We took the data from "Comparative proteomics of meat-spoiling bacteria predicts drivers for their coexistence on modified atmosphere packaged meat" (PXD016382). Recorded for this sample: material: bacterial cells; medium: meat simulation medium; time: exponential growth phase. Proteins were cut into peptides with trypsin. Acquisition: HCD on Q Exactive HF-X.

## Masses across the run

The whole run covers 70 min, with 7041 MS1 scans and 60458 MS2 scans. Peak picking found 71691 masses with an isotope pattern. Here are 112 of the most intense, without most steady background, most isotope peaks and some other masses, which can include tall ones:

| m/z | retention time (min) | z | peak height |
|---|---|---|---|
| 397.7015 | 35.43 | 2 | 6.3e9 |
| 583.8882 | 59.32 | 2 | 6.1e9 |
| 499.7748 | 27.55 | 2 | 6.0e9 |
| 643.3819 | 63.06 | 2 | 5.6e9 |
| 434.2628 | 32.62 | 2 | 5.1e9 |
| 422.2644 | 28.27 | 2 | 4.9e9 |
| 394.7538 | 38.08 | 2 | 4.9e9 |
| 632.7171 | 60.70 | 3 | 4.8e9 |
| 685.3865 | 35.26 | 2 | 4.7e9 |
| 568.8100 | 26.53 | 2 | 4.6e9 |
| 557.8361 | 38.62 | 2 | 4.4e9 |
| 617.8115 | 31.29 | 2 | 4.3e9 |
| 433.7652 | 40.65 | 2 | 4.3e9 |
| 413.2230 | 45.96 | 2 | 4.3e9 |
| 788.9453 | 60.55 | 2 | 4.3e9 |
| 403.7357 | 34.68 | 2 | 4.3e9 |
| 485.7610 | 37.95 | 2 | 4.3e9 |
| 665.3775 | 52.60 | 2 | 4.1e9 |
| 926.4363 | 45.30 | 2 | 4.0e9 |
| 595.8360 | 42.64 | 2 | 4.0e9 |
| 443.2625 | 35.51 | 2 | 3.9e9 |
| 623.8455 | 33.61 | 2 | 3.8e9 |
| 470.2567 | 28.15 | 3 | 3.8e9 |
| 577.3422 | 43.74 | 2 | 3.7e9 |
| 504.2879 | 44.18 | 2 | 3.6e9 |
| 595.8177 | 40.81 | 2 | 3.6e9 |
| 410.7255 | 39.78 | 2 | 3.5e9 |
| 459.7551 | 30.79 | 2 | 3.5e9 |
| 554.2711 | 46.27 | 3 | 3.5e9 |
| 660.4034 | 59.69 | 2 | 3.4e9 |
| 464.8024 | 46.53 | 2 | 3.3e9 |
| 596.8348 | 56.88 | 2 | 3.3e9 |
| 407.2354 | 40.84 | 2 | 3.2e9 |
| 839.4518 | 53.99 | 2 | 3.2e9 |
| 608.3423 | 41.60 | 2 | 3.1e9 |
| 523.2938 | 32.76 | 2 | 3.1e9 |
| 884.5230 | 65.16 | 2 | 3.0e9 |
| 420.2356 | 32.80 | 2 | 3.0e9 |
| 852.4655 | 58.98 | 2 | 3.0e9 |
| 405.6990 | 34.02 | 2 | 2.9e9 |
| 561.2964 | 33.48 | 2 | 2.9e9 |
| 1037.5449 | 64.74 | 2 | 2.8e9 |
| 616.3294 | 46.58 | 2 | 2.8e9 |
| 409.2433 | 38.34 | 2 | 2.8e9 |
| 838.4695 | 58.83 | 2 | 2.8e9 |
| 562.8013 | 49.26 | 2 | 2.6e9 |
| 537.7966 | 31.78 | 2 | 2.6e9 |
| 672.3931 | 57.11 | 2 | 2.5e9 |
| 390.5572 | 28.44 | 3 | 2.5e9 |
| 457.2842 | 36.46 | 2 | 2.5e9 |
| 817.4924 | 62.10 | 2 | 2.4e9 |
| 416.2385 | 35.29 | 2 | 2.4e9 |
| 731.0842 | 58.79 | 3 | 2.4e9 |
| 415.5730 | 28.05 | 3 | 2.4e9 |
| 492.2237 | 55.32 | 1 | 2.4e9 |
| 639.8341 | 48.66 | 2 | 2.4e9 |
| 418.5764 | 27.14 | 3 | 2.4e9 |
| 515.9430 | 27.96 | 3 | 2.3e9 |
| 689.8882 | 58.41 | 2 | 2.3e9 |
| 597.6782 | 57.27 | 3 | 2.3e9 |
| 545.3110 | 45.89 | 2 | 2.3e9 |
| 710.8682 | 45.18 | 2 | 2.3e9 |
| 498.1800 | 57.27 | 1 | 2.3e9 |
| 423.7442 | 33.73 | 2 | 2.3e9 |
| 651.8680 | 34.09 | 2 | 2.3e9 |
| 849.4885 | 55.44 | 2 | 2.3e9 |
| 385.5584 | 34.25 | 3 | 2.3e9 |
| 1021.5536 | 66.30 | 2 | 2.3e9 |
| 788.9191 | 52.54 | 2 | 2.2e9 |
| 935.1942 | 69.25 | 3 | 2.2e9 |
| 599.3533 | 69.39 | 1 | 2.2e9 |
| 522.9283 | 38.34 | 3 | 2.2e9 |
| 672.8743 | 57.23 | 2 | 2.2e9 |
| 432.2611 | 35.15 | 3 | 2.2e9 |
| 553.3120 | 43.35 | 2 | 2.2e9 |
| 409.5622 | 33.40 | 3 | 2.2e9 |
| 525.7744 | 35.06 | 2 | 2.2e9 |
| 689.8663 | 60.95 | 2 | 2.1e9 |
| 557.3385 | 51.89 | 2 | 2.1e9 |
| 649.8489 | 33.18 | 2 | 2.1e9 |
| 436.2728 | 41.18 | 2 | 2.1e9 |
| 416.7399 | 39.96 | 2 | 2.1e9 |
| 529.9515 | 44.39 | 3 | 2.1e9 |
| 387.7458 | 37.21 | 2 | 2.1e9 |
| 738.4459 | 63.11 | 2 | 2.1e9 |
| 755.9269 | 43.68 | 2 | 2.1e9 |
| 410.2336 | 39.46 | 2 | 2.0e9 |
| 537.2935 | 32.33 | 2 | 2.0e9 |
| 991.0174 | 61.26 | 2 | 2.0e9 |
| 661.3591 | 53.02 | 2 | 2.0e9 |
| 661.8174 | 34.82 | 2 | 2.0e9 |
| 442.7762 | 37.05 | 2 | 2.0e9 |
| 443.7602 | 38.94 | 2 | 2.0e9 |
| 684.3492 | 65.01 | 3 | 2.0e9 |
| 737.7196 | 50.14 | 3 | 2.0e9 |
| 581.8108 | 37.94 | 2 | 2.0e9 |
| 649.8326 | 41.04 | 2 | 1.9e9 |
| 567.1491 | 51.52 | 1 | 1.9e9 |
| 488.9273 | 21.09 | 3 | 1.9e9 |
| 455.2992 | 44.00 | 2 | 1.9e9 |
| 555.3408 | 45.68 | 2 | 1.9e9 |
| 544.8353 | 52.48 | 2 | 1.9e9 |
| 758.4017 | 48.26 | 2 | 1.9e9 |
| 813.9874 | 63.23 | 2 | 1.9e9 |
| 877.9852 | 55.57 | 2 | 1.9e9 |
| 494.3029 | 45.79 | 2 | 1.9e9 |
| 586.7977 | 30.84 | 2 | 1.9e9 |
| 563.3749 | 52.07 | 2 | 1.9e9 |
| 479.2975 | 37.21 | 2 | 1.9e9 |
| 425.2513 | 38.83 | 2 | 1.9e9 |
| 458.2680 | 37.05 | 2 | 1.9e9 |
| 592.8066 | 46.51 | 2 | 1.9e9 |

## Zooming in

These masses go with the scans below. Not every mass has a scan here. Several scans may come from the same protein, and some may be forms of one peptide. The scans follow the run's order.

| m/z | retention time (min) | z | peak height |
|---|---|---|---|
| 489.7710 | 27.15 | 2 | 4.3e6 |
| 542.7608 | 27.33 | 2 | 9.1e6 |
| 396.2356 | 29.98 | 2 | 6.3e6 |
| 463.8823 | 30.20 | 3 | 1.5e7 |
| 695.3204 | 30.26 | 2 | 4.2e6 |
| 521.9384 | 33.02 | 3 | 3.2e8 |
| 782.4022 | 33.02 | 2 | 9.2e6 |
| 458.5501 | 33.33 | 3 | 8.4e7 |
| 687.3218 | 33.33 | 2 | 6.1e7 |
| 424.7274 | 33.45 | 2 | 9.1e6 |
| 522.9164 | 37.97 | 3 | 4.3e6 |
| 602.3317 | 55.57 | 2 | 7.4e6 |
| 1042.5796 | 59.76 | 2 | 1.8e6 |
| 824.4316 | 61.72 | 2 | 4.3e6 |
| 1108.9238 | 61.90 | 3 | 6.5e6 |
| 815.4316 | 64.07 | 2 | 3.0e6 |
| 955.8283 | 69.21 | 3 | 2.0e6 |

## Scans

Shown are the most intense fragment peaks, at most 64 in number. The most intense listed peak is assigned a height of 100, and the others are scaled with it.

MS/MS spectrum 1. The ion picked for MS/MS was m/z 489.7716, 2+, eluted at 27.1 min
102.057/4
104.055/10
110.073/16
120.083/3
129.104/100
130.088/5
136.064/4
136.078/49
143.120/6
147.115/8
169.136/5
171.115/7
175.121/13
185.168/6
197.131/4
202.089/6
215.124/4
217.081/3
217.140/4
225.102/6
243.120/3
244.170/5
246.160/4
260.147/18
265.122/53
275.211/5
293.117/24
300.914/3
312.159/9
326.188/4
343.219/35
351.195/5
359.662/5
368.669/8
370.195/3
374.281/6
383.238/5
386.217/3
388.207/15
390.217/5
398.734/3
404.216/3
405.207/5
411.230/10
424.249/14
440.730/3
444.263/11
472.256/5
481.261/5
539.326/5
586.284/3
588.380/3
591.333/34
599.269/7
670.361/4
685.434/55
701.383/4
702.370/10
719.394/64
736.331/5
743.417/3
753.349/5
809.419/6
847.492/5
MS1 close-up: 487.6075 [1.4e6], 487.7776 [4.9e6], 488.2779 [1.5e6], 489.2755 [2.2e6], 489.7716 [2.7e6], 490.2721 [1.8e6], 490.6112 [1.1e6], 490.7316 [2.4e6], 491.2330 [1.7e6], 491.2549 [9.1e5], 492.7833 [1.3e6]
Annotated peaks: 175.12 (y1); 246.16 (y2); 444.26 (y4); 591.33 (y5); 719.39 (y6); 847.49 (y7); 424.25 (y7^2); 260.15 (b2); 388.21 (b3); 326.19 (y3-NH3); 701.38 (y6-H2O); 702.37 (y6-NH3); 351.20 (y6-H2O^2); 243.12 (b2-NH3); 370.20 (b3-H2O); 481.26 (p-NH3^2); 104.06 (imm(M)); 120.08 (imm(F))
Top hit: MKQFTPAR (99%)
Source protein: Ethanolamine ammonia-lyase small subunit (eutC, A0A1D2LYJ2)

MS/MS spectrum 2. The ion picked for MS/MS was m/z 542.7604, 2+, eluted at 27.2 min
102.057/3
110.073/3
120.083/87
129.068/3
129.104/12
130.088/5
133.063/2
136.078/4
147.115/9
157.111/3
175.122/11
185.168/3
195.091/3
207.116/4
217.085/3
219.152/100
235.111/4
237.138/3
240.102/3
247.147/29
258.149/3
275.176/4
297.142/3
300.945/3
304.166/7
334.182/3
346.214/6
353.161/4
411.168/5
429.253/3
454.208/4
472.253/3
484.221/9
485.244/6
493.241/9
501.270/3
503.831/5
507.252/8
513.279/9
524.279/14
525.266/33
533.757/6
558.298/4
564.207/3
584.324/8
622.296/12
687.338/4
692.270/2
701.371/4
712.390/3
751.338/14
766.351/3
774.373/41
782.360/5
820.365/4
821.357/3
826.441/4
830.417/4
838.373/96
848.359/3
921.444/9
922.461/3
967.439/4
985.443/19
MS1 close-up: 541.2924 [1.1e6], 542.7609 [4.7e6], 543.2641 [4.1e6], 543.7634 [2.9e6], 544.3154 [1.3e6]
Annotated peaks: 147.12 (y1); 275.18 (y2); 346.21 (y3); 622.30 (y5); 751.34 (y6); 838.37 (y7); 985.44 (y8); 247.15 (b2); 334.18 (b3); 129.10 (y1-H2O); 130.09 (y1-NH3); 258.15 (y2-NH3); 429.25 (y4-CH4SO); 558.30 (y5-CH4SO); 687.34 (y6-CH4SO); 774.37 (y7-CH4SO); 820.37 (y7-H2O); 921.44 (y8-CH4SO); 967.44 (y8-H2O); 484.22 (y8-H2O^2); 219.15 (a2); 533.76 (p-H2O^2); 207.12 (internal-FS-CO); 217.09 (internal-SE); 235.11 (internal-FS); 102.06 (imm(E)); 120.08 (imm(F))
Top hit: VFSEEM[Oxidation]AQK (99%)
Source protein: Ethanolamine ammonia-lyase small subunit (eutC, A0A1D2LYJ2)

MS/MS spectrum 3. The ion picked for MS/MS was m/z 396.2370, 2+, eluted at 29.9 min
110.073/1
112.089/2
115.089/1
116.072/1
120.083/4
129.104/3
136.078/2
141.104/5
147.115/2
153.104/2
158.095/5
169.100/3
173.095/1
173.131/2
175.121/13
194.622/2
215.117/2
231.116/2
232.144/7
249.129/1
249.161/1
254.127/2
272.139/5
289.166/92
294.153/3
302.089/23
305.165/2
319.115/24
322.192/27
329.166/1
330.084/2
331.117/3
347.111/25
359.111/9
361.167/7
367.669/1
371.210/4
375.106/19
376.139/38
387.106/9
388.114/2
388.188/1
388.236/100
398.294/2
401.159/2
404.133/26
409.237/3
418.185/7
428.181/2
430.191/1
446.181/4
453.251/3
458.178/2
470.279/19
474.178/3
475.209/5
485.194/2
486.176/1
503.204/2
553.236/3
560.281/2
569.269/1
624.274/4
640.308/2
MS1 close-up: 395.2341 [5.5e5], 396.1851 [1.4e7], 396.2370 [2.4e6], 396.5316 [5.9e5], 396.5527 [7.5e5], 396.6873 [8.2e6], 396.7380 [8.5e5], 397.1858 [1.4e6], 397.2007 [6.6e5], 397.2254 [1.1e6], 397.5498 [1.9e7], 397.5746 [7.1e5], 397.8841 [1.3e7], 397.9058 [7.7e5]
Annotated peaks: no assignments
Top hit: no confident match

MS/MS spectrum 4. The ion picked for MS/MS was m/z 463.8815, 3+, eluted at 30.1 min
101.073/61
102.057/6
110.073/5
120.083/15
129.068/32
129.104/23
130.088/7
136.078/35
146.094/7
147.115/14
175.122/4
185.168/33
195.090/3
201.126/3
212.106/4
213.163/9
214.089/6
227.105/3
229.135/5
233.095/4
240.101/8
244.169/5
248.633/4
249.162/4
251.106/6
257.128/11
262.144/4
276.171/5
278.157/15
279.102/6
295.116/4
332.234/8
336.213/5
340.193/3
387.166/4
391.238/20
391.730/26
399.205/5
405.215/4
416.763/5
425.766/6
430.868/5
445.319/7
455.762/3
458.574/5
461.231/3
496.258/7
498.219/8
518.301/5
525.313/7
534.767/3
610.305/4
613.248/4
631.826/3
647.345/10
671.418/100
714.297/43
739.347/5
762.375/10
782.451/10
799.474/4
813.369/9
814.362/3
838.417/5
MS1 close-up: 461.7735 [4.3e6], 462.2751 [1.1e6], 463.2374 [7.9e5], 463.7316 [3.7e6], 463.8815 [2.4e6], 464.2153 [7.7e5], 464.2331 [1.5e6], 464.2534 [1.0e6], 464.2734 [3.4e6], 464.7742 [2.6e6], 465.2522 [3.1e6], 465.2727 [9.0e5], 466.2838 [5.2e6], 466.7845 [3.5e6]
Annotated peaks: 147.12 (y1); 262.14 (y2); 399.21 (y3); 496.26 (y4); 248.63 (y4^2); 610.31 (y5); 739.35 (y6); 838.42 (y7); 129.10 (y1-H2O); 130.09 (y1-NH3); 240.10 (b2-H2O); 102.06 (a1); 101.07 (imm(Q)); 110.07 (imm(H)); 120.08 (imm(F))
Top hit: EQFM[Oxidation]VENPHDK (90%)
Source protein: Ethanolamine ammonia-lyase small subunit (eutC, A0A1D2LYJ2)
Probably co-isolated: IVTDC[Carbamidomethyl]YR, charge 2, m/z 463.73; its peaks: 175.12 (y1); 213.16 (b2); 498.22 (y3); 613.25 (y4); 714.30 (y5); 813.37 (y6)

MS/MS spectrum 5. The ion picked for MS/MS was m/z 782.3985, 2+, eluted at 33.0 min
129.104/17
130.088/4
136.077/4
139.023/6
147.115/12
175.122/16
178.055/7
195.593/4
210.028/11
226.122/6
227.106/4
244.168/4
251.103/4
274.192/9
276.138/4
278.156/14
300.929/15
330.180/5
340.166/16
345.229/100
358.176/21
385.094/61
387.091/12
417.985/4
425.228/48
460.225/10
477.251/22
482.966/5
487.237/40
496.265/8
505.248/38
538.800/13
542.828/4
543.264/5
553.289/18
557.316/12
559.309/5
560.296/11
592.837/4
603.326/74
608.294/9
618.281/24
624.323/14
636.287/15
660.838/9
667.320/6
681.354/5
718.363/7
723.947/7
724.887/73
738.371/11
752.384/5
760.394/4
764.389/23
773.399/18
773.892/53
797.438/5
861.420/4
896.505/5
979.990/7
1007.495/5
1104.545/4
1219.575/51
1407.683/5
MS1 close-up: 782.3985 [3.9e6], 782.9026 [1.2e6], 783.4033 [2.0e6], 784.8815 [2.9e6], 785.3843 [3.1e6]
Annotated peaks: 175.12 (y1); 345.23 (y3); 557.32 (y5); 538.80 (y9^2); 603.33 (y10^2); 660.84 (y11^2); 724.89 (y12^2); 1007.50 (b8); 1104.55 (b9); 1219.58 (b10); 797.44 (y7-NH3); 896.51 (y8-NH3); 226.12 (b2-H2O); 227.11 (b2-NH3); 773.40 (p-H2O^2); 773.89 (p-NH3^2); 136.08 (imm(Y))
Top hit: DKDEYVTRPDLGR (90%)
Source protein: Ethanolamine ammonia-lyase small subunit (eutC, A0A1D2LYJ2)

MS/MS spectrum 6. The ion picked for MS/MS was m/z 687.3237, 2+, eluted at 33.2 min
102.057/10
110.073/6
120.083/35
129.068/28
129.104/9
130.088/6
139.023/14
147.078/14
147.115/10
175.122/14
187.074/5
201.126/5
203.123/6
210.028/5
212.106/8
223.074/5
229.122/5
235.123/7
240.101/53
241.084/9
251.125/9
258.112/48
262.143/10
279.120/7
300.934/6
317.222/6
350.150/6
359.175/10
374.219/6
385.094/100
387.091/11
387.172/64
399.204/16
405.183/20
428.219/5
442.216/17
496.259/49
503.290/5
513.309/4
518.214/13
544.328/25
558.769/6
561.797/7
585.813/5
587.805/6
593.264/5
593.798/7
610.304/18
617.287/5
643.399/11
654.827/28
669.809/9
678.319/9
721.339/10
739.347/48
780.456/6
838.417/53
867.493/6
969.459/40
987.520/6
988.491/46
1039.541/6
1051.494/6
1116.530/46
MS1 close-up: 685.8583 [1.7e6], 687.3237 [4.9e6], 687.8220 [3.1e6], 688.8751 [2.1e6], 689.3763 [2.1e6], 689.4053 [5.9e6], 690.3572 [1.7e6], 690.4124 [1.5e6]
Compared with scan 4, this peptide measures about 15.99 Da lighter. Shared peaks include that scan's y1, y2, y3, y4, y5, y6 and y7.
Annotated peaks: 147.12 (y1); 262.14 (y2); 399.20 (y3); 496.26 (y4); 610.30 (y5); 739.35 (y6); 838.42 (y7); 969.46 (y8); 1116.53 (y9); 558.77 (y9^2); 258.11 (b2); 405.18 (b3); 129.10 (y1-H2O); 130.09 (y1-NH3); 721.34 (y6-H2O); 240.10 (b2-H2O); 241.08 (b2-NH3); 387.17 (b3-H2O); 518.21 (b4-H2O); 617.29 (b5-H2O); 102.06 (a1); 678.32 (p-H2O^2); 201.13 (internal-VE-CO); 212.11 (internal-NP); 229.12 (internal-VE); 235.12 (internal-PH); 251.13 (internal-FM-CO); 279.12 (internal-FM); 350.15 (internal-PHD); 110.07 (imm(H)); 120.08 (imm(F))
Top hit: EQFMVENPHDK (99%)
Source protein: Ethanolamine ammonia-lyase small subunit (eutC, A0A1D2LYJ2)

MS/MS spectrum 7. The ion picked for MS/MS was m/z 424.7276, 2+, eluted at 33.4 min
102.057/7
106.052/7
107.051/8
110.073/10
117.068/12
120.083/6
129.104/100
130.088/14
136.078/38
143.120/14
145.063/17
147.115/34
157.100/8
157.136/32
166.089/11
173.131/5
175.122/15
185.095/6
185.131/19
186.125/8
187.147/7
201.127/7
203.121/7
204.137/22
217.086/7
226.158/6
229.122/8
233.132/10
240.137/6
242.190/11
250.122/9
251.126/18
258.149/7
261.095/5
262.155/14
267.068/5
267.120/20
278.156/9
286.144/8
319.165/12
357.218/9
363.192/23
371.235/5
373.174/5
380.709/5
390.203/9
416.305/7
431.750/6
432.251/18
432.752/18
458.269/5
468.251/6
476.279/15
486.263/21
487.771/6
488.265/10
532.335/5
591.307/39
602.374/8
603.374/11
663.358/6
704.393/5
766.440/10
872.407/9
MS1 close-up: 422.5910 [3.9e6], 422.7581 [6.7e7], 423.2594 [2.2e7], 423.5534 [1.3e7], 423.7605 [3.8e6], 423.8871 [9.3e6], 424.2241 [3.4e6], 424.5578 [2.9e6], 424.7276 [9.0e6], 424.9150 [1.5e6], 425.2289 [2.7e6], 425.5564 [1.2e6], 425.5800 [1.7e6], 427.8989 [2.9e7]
Annotated peaks: 106.05 (y1); 363.19 (y3); 476.28 (y4); 591.31 (y5); 704.39 (y6); 145.06 (b2); 258.15 (b3); 373.17 (b4); 486.26 (b5); 217.09 (y2-H2O); 458.27 (y4-H2O); 240.14 (b3-H2O); 468.25 (b5-H2O); 117.07 (a2); 286.14 (internal-GID); 357.22 (internal-DLK); 371.24 (internal-LKE); 102.06 (imm(E))
Top hit: SGIDLKES (99%)
Source protein: Ethanolamine ammonia-lyase small subunit (eutC, A0A1D2LYJ2)

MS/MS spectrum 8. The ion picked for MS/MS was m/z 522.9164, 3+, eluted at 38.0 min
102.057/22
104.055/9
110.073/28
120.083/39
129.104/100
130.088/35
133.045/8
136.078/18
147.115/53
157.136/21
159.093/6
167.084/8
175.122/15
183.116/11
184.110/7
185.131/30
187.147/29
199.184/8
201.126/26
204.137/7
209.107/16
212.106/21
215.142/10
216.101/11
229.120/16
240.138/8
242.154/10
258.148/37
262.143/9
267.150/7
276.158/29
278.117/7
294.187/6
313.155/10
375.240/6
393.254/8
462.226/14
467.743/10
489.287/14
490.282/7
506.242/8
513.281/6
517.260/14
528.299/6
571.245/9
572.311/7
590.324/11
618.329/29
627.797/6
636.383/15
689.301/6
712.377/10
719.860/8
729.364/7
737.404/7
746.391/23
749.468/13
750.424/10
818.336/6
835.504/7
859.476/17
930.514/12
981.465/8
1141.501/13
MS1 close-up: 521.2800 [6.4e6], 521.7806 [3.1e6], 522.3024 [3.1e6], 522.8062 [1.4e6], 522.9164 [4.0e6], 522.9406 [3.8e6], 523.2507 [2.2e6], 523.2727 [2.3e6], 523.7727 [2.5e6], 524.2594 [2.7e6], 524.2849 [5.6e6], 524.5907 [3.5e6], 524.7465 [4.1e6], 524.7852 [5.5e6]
Annotated peaks: no assignments
Top hit: none found

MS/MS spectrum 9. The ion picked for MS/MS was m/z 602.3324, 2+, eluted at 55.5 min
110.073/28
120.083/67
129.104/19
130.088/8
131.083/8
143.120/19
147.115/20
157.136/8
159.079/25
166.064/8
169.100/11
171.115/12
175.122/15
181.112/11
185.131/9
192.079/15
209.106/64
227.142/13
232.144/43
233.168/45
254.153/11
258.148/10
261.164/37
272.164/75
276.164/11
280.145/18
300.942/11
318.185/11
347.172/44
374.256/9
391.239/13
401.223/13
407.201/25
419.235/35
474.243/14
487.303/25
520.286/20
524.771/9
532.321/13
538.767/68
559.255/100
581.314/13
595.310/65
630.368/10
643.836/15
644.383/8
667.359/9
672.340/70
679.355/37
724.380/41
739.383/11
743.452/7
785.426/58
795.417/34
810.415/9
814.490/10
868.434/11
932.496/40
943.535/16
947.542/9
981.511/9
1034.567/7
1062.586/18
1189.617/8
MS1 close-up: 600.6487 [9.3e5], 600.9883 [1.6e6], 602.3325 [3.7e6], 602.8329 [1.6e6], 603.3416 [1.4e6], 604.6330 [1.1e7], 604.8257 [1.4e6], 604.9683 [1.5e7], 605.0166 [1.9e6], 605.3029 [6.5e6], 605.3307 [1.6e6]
Annotated peaks: no assignments
Top hit: unknown

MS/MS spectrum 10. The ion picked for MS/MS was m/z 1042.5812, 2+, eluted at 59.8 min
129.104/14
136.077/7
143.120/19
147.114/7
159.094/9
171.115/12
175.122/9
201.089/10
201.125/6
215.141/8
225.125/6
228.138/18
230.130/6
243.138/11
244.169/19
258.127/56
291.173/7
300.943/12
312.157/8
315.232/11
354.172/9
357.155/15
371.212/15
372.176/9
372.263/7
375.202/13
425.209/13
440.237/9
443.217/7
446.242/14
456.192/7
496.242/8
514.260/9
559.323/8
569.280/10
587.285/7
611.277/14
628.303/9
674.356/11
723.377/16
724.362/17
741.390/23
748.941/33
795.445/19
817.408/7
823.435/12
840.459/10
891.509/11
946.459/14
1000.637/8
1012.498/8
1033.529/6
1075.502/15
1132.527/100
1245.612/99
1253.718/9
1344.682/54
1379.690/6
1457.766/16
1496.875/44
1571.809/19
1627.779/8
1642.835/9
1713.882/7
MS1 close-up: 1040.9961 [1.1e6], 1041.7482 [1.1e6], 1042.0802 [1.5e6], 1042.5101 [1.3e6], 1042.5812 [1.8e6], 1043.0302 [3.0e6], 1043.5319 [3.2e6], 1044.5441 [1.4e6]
Annotated peaks: 147.11 (y1); 244.17 (y2); 372.26 (y3); 1000.64 (y9); 1496.88 (y14); 748.94 (y14^2); 258.13 (b2); 371.21 (b3); 587.29 (b5); 129.10 (y1-H2O); 440.24 (b4-H2O); 569.28 (b5-H2O); 230.13 (a2); 159.09 (imm(W))
Top hit: AWLSEPGDNIAMSLILKPK at M+1 (90%)
Source protein: Bifunctional ligase/repressor BirA (birA, A0A1D2KUW8)

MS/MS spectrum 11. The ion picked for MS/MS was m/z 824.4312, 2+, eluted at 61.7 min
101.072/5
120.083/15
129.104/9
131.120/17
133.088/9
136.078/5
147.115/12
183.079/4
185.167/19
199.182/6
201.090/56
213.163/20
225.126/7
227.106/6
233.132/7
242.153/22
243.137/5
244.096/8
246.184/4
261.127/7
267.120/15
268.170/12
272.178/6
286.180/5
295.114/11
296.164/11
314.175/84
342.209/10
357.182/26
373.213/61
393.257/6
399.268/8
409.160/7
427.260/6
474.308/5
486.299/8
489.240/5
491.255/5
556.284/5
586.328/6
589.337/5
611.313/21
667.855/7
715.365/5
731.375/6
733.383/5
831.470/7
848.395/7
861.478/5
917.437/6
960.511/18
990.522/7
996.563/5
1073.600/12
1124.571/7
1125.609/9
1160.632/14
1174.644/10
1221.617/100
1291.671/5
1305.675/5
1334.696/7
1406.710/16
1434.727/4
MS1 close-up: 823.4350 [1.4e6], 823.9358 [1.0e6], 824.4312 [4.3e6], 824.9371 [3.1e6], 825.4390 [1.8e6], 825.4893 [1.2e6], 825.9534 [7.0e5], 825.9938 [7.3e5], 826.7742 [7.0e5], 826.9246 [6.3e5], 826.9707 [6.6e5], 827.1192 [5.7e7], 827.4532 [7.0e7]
Annotated peaks: 147.12 (y1); 246.18 (y2); 393.26 (y3); 996.56 (y8); 1125.61 (y9); 295.11 (b2); 409.16 (b3); 129.10 (y1-H2O); 831.47 (y7-H2O); 667.86 (y11-H2O^2); 267.12 (a2); 342.21 (internal-EVI); 357.18 (internal-NLE); 120.08 (imm(F))
Top hit: M[Oxidation]FNLEFN[Deamidated]EVIFVK at M+1 (25%) / M[Oxidation]FNLEFNEVIFVK at M+2 (20%) / another sequence or form (55%)
Deamidation and a 13C precursor both add about 1 Da.
Source protein: Ethanolamine ammonia-lyase small subunit (eutC, A0A1D2LYJ2), if the peptide is right

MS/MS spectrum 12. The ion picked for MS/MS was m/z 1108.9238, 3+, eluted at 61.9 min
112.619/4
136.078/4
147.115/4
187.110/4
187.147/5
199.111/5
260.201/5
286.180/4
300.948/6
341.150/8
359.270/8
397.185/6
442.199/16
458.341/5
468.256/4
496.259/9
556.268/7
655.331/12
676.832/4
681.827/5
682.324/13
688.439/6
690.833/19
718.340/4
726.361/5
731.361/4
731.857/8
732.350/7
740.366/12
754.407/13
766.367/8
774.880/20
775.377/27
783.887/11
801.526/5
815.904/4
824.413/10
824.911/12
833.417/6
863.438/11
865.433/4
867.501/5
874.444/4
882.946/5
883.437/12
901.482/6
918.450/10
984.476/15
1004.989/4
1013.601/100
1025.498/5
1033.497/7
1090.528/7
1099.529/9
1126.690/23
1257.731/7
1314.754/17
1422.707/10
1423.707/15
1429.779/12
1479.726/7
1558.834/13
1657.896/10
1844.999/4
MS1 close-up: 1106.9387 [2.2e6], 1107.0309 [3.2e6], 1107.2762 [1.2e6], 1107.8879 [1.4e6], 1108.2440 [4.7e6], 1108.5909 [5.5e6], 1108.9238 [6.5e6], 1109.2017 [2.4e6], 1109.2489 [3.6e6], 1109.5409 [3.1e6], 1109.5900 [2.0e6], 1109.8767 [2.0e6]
Annotated peaks: 147.12 (y1); 260.20 (y2); 359.27 (y3); 458.34 (y4); 688.44 (y6); 801.53 (y7); 1013.60 (y9); 1126.69 (y10); 1257.73 (y11); 1314.75 (y12); 1429.78 (y13); 1558.83 (y14); 1657.90 (y15); 199.11 (b2); 442.20 (b4); 984.48 (b9); 690.83 (b13^2); 1479.73 (b14); 740.37 (b14^2); 783.89 (b15^2); 833.42 (b16^2); 882.95 (b17^2); 1004.99 (b19^2); 1033.50 (b20^2); 681.83 (b13-H2O^2); 682.32 (b13-NH3^2); 731.36 (b14-H2O^2); 731.86 (b14-NH3^2); 774.88 (b15-H2O^2); 775.38 (b15-NH3^2); 824.41 (b16-H2O^2); 824.91 (b16-NH3^2); 874.44 (b17-NH3^2); 187.11 (internal-VS); 286.18 (internal-VSV); 341.15 (internal-PEN); 496.26 (internal-PNNAV); 556.27 (internal-PDITE)
Top hit: TPENPKSETPNNAVSVVEDGMIPDITEVVIK at M+2 (90%)
Source protein: Ethanolamine ammonia-lyase small subunit (eutC, A0A1D2LYJ2)

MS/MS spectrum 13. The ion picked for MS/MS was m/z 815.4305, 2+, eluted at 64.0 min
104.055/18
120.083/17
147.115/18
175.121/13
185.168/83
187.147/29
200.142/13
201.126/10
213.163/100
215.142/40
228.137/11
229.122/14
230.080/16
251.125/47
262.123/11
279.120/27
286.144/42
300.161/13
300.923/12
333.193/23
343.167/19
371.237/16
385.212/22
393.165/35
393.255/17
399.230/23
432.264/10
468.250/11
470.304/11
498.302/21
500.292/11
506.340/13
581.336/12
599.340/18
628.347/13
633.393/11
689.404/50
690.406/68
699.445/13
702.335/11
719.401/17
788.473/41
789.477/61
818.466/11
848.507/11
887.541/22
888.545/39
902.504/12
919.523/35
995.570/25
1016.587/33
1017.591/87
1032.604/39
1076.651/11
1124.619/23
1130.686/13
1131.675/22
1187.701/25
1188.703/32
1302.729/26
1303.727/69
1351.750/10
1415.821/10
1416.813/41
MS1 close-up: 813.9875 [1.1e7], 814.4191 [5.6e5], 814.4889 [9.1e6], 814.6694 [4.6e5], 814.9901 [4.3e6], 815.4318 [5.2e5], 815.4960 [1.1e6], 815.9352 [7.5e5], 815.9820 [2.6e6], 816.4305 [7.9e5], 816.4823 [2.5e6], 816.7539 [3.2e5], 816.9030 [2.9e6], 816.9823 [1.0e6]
Annotated peaks: 147.12 (y1); 393.26 (y3); 506.34 (y4); 848.51 (y7); 995.57 (y8); 1124.62 (y9); 1351.75 (y11); 279.12 (b2); 393.17 (b3); 251.13 (a2); 104.06 (imm(M)); 120.08 (imm(F))
Top hit: MFNLEFNEVIFVK (90%)
Source protein: Ethanolamine ammonia-lyase small subunit (eutC, A0A1D2LYJ2)
Probably co-isolated: LVLDGIEVVGSLVGTR, charge 2, m/z 813.99; its peaks: 175.12 (y1); 213.16 (b2); 333.19 (y3); 432.26 (y4); 498.30 (b5); 689.40 (y7); 788.47 (y8); 887.54 (y9); 1016.59 (y10)

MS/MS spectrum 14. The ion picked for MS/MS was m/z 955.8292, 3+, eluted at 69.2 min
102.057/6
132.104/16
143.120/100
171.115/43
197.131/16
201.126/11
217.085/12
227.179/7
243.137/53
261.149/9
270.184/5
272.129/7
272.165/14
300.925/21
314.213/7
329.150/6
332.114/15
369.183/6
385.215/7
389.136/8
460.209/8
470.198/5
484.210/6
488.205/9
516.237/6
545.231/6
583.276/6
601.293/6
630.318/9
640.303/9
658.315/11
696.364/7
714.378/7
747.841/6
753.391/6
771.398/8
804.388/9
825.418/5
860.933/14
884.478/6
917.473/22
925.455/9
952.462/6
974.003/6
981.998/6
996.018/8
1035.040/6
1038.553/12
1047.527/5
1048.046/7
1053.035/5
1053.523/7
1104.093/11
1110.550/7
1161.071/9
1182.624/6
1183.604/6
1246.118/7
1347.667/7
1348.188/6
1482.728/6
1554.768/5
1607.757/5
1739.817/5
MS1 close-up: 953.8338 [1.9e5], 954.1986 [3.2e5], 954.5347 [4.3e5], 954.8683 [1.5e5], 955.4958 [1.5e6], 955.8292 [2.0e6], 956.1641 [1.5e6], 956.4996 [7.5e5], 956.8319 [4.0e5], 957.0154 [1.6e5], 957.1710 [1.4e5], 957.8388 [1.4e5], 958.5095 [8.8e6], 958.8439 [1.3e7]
Annotated peaks: 132.10 (y1); 261.15 (y2); 1183.60 (y10); 1482.73 (y13); 1739.82 (y16); 1047.53 (y19^2); 1104.09 (y20^2); 1347.67 (y25^2); 171.12 (b2); 272.17 (b3); 658.32 (b7); 771.40 (b8); 884.48 (b9); 1246.12 (b24^2); 243.14 (y2-H2O); 583.28 (y10-H2O^2); 925.46 (y17-H2O^2); 982.00 (y18-H2O^2); 1038.55 (y19-H2O^2); 369.18 (b4-H2O); 484.21 (b5-H2O); 640.30 (b7-H2O); 753.39 (b8-H2O); 143.12 (a2); 630.32 (a7); 217.09 (internal-TD); 227.18 (internal-LL); 270.18 (internal-GVL); 272.13 (internal-DGV); 329.15 (internal-AAGE); 332.11 (internal-TDD); 385.22 (internal-DGVL); 389.14 (internal-TDDG); 102.06 (imm(E))
Top hit: GITDDGVLLLQDAAGEIHHVYSADIEI at M+1 (90%)
Source protein: Bifunctional ligase/repressor BirA (birA, A0A1D2KUW8)

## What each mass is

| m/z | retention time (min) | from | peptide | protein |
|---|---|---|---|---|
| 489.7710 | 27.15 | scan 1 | MKQFTPAR | eutC |
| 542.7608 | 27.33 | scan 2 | VFSEEM[Oxidation]AQK | eutC |
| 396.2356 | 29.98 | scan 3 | not assigned | - |
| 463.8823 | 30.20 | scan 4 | EQFM[Oxidation]VENPHDK | eutC |
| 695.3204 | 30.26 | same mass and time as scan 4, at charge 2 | EQFM[Oxidation]VENPHDK | eutC |
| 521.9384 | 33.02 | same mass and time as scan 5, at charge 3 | DKDEYVTRPDLGR | eutC |
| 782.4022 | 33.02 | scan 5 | DKDEYVTRPDLGR | eutC |
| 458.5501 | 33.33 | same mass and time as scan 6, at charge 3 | EQFMVENPHDK | eutC |
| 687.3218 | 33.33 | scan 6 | EQFMVENPHDK | eutC |
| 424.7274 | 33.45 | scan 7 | SGIDLKES | eutC |
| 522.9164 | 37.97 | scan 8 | not assigned | - |
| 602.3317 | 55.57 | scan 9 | not assigned | - |
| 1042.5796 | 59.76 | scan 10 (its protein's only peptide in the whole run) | AWLSEPGDNIAMSLILKPK at M+1 | birA (rests on one peptide) |
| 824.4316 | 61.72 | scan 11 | M[Oxidation]FNLEFN[Deamidated]EVIFVK at M+1 (only a guess) | eutC, if the peptide is right |
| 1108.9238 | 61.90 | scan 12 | TPENPKSETPNNAVSVVEDGMIPDITEVVIK at M+2 | eutC |
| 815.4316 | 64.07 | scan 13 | MFNLEFNEVIFVK | eutC |
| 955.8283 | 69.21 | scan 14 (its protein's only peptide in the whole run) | GITDDGVLLLQDAAGEIHHVYSADIEI at M+1 | birA (rests on one peptide) |

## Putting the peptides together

- Scans 1, 2, 4, 5, 6, 7, 12 and 13: 7 peptides of Ethanolamine ammonia-lyase small subunit (eutC, A0A1D2LYJ2). These scans cover residues 25-66, 72-79, 131-152, 193-205 and 290-297 of its 297 residues. Scan 11 may belong here too.
- Scans 10 and 14: 2 peptides of Bifunctional ligase/repressor BirA (birA, A0A1D2KUW8). These scans cover residues 128-146 and 297-323 of its 323 residues.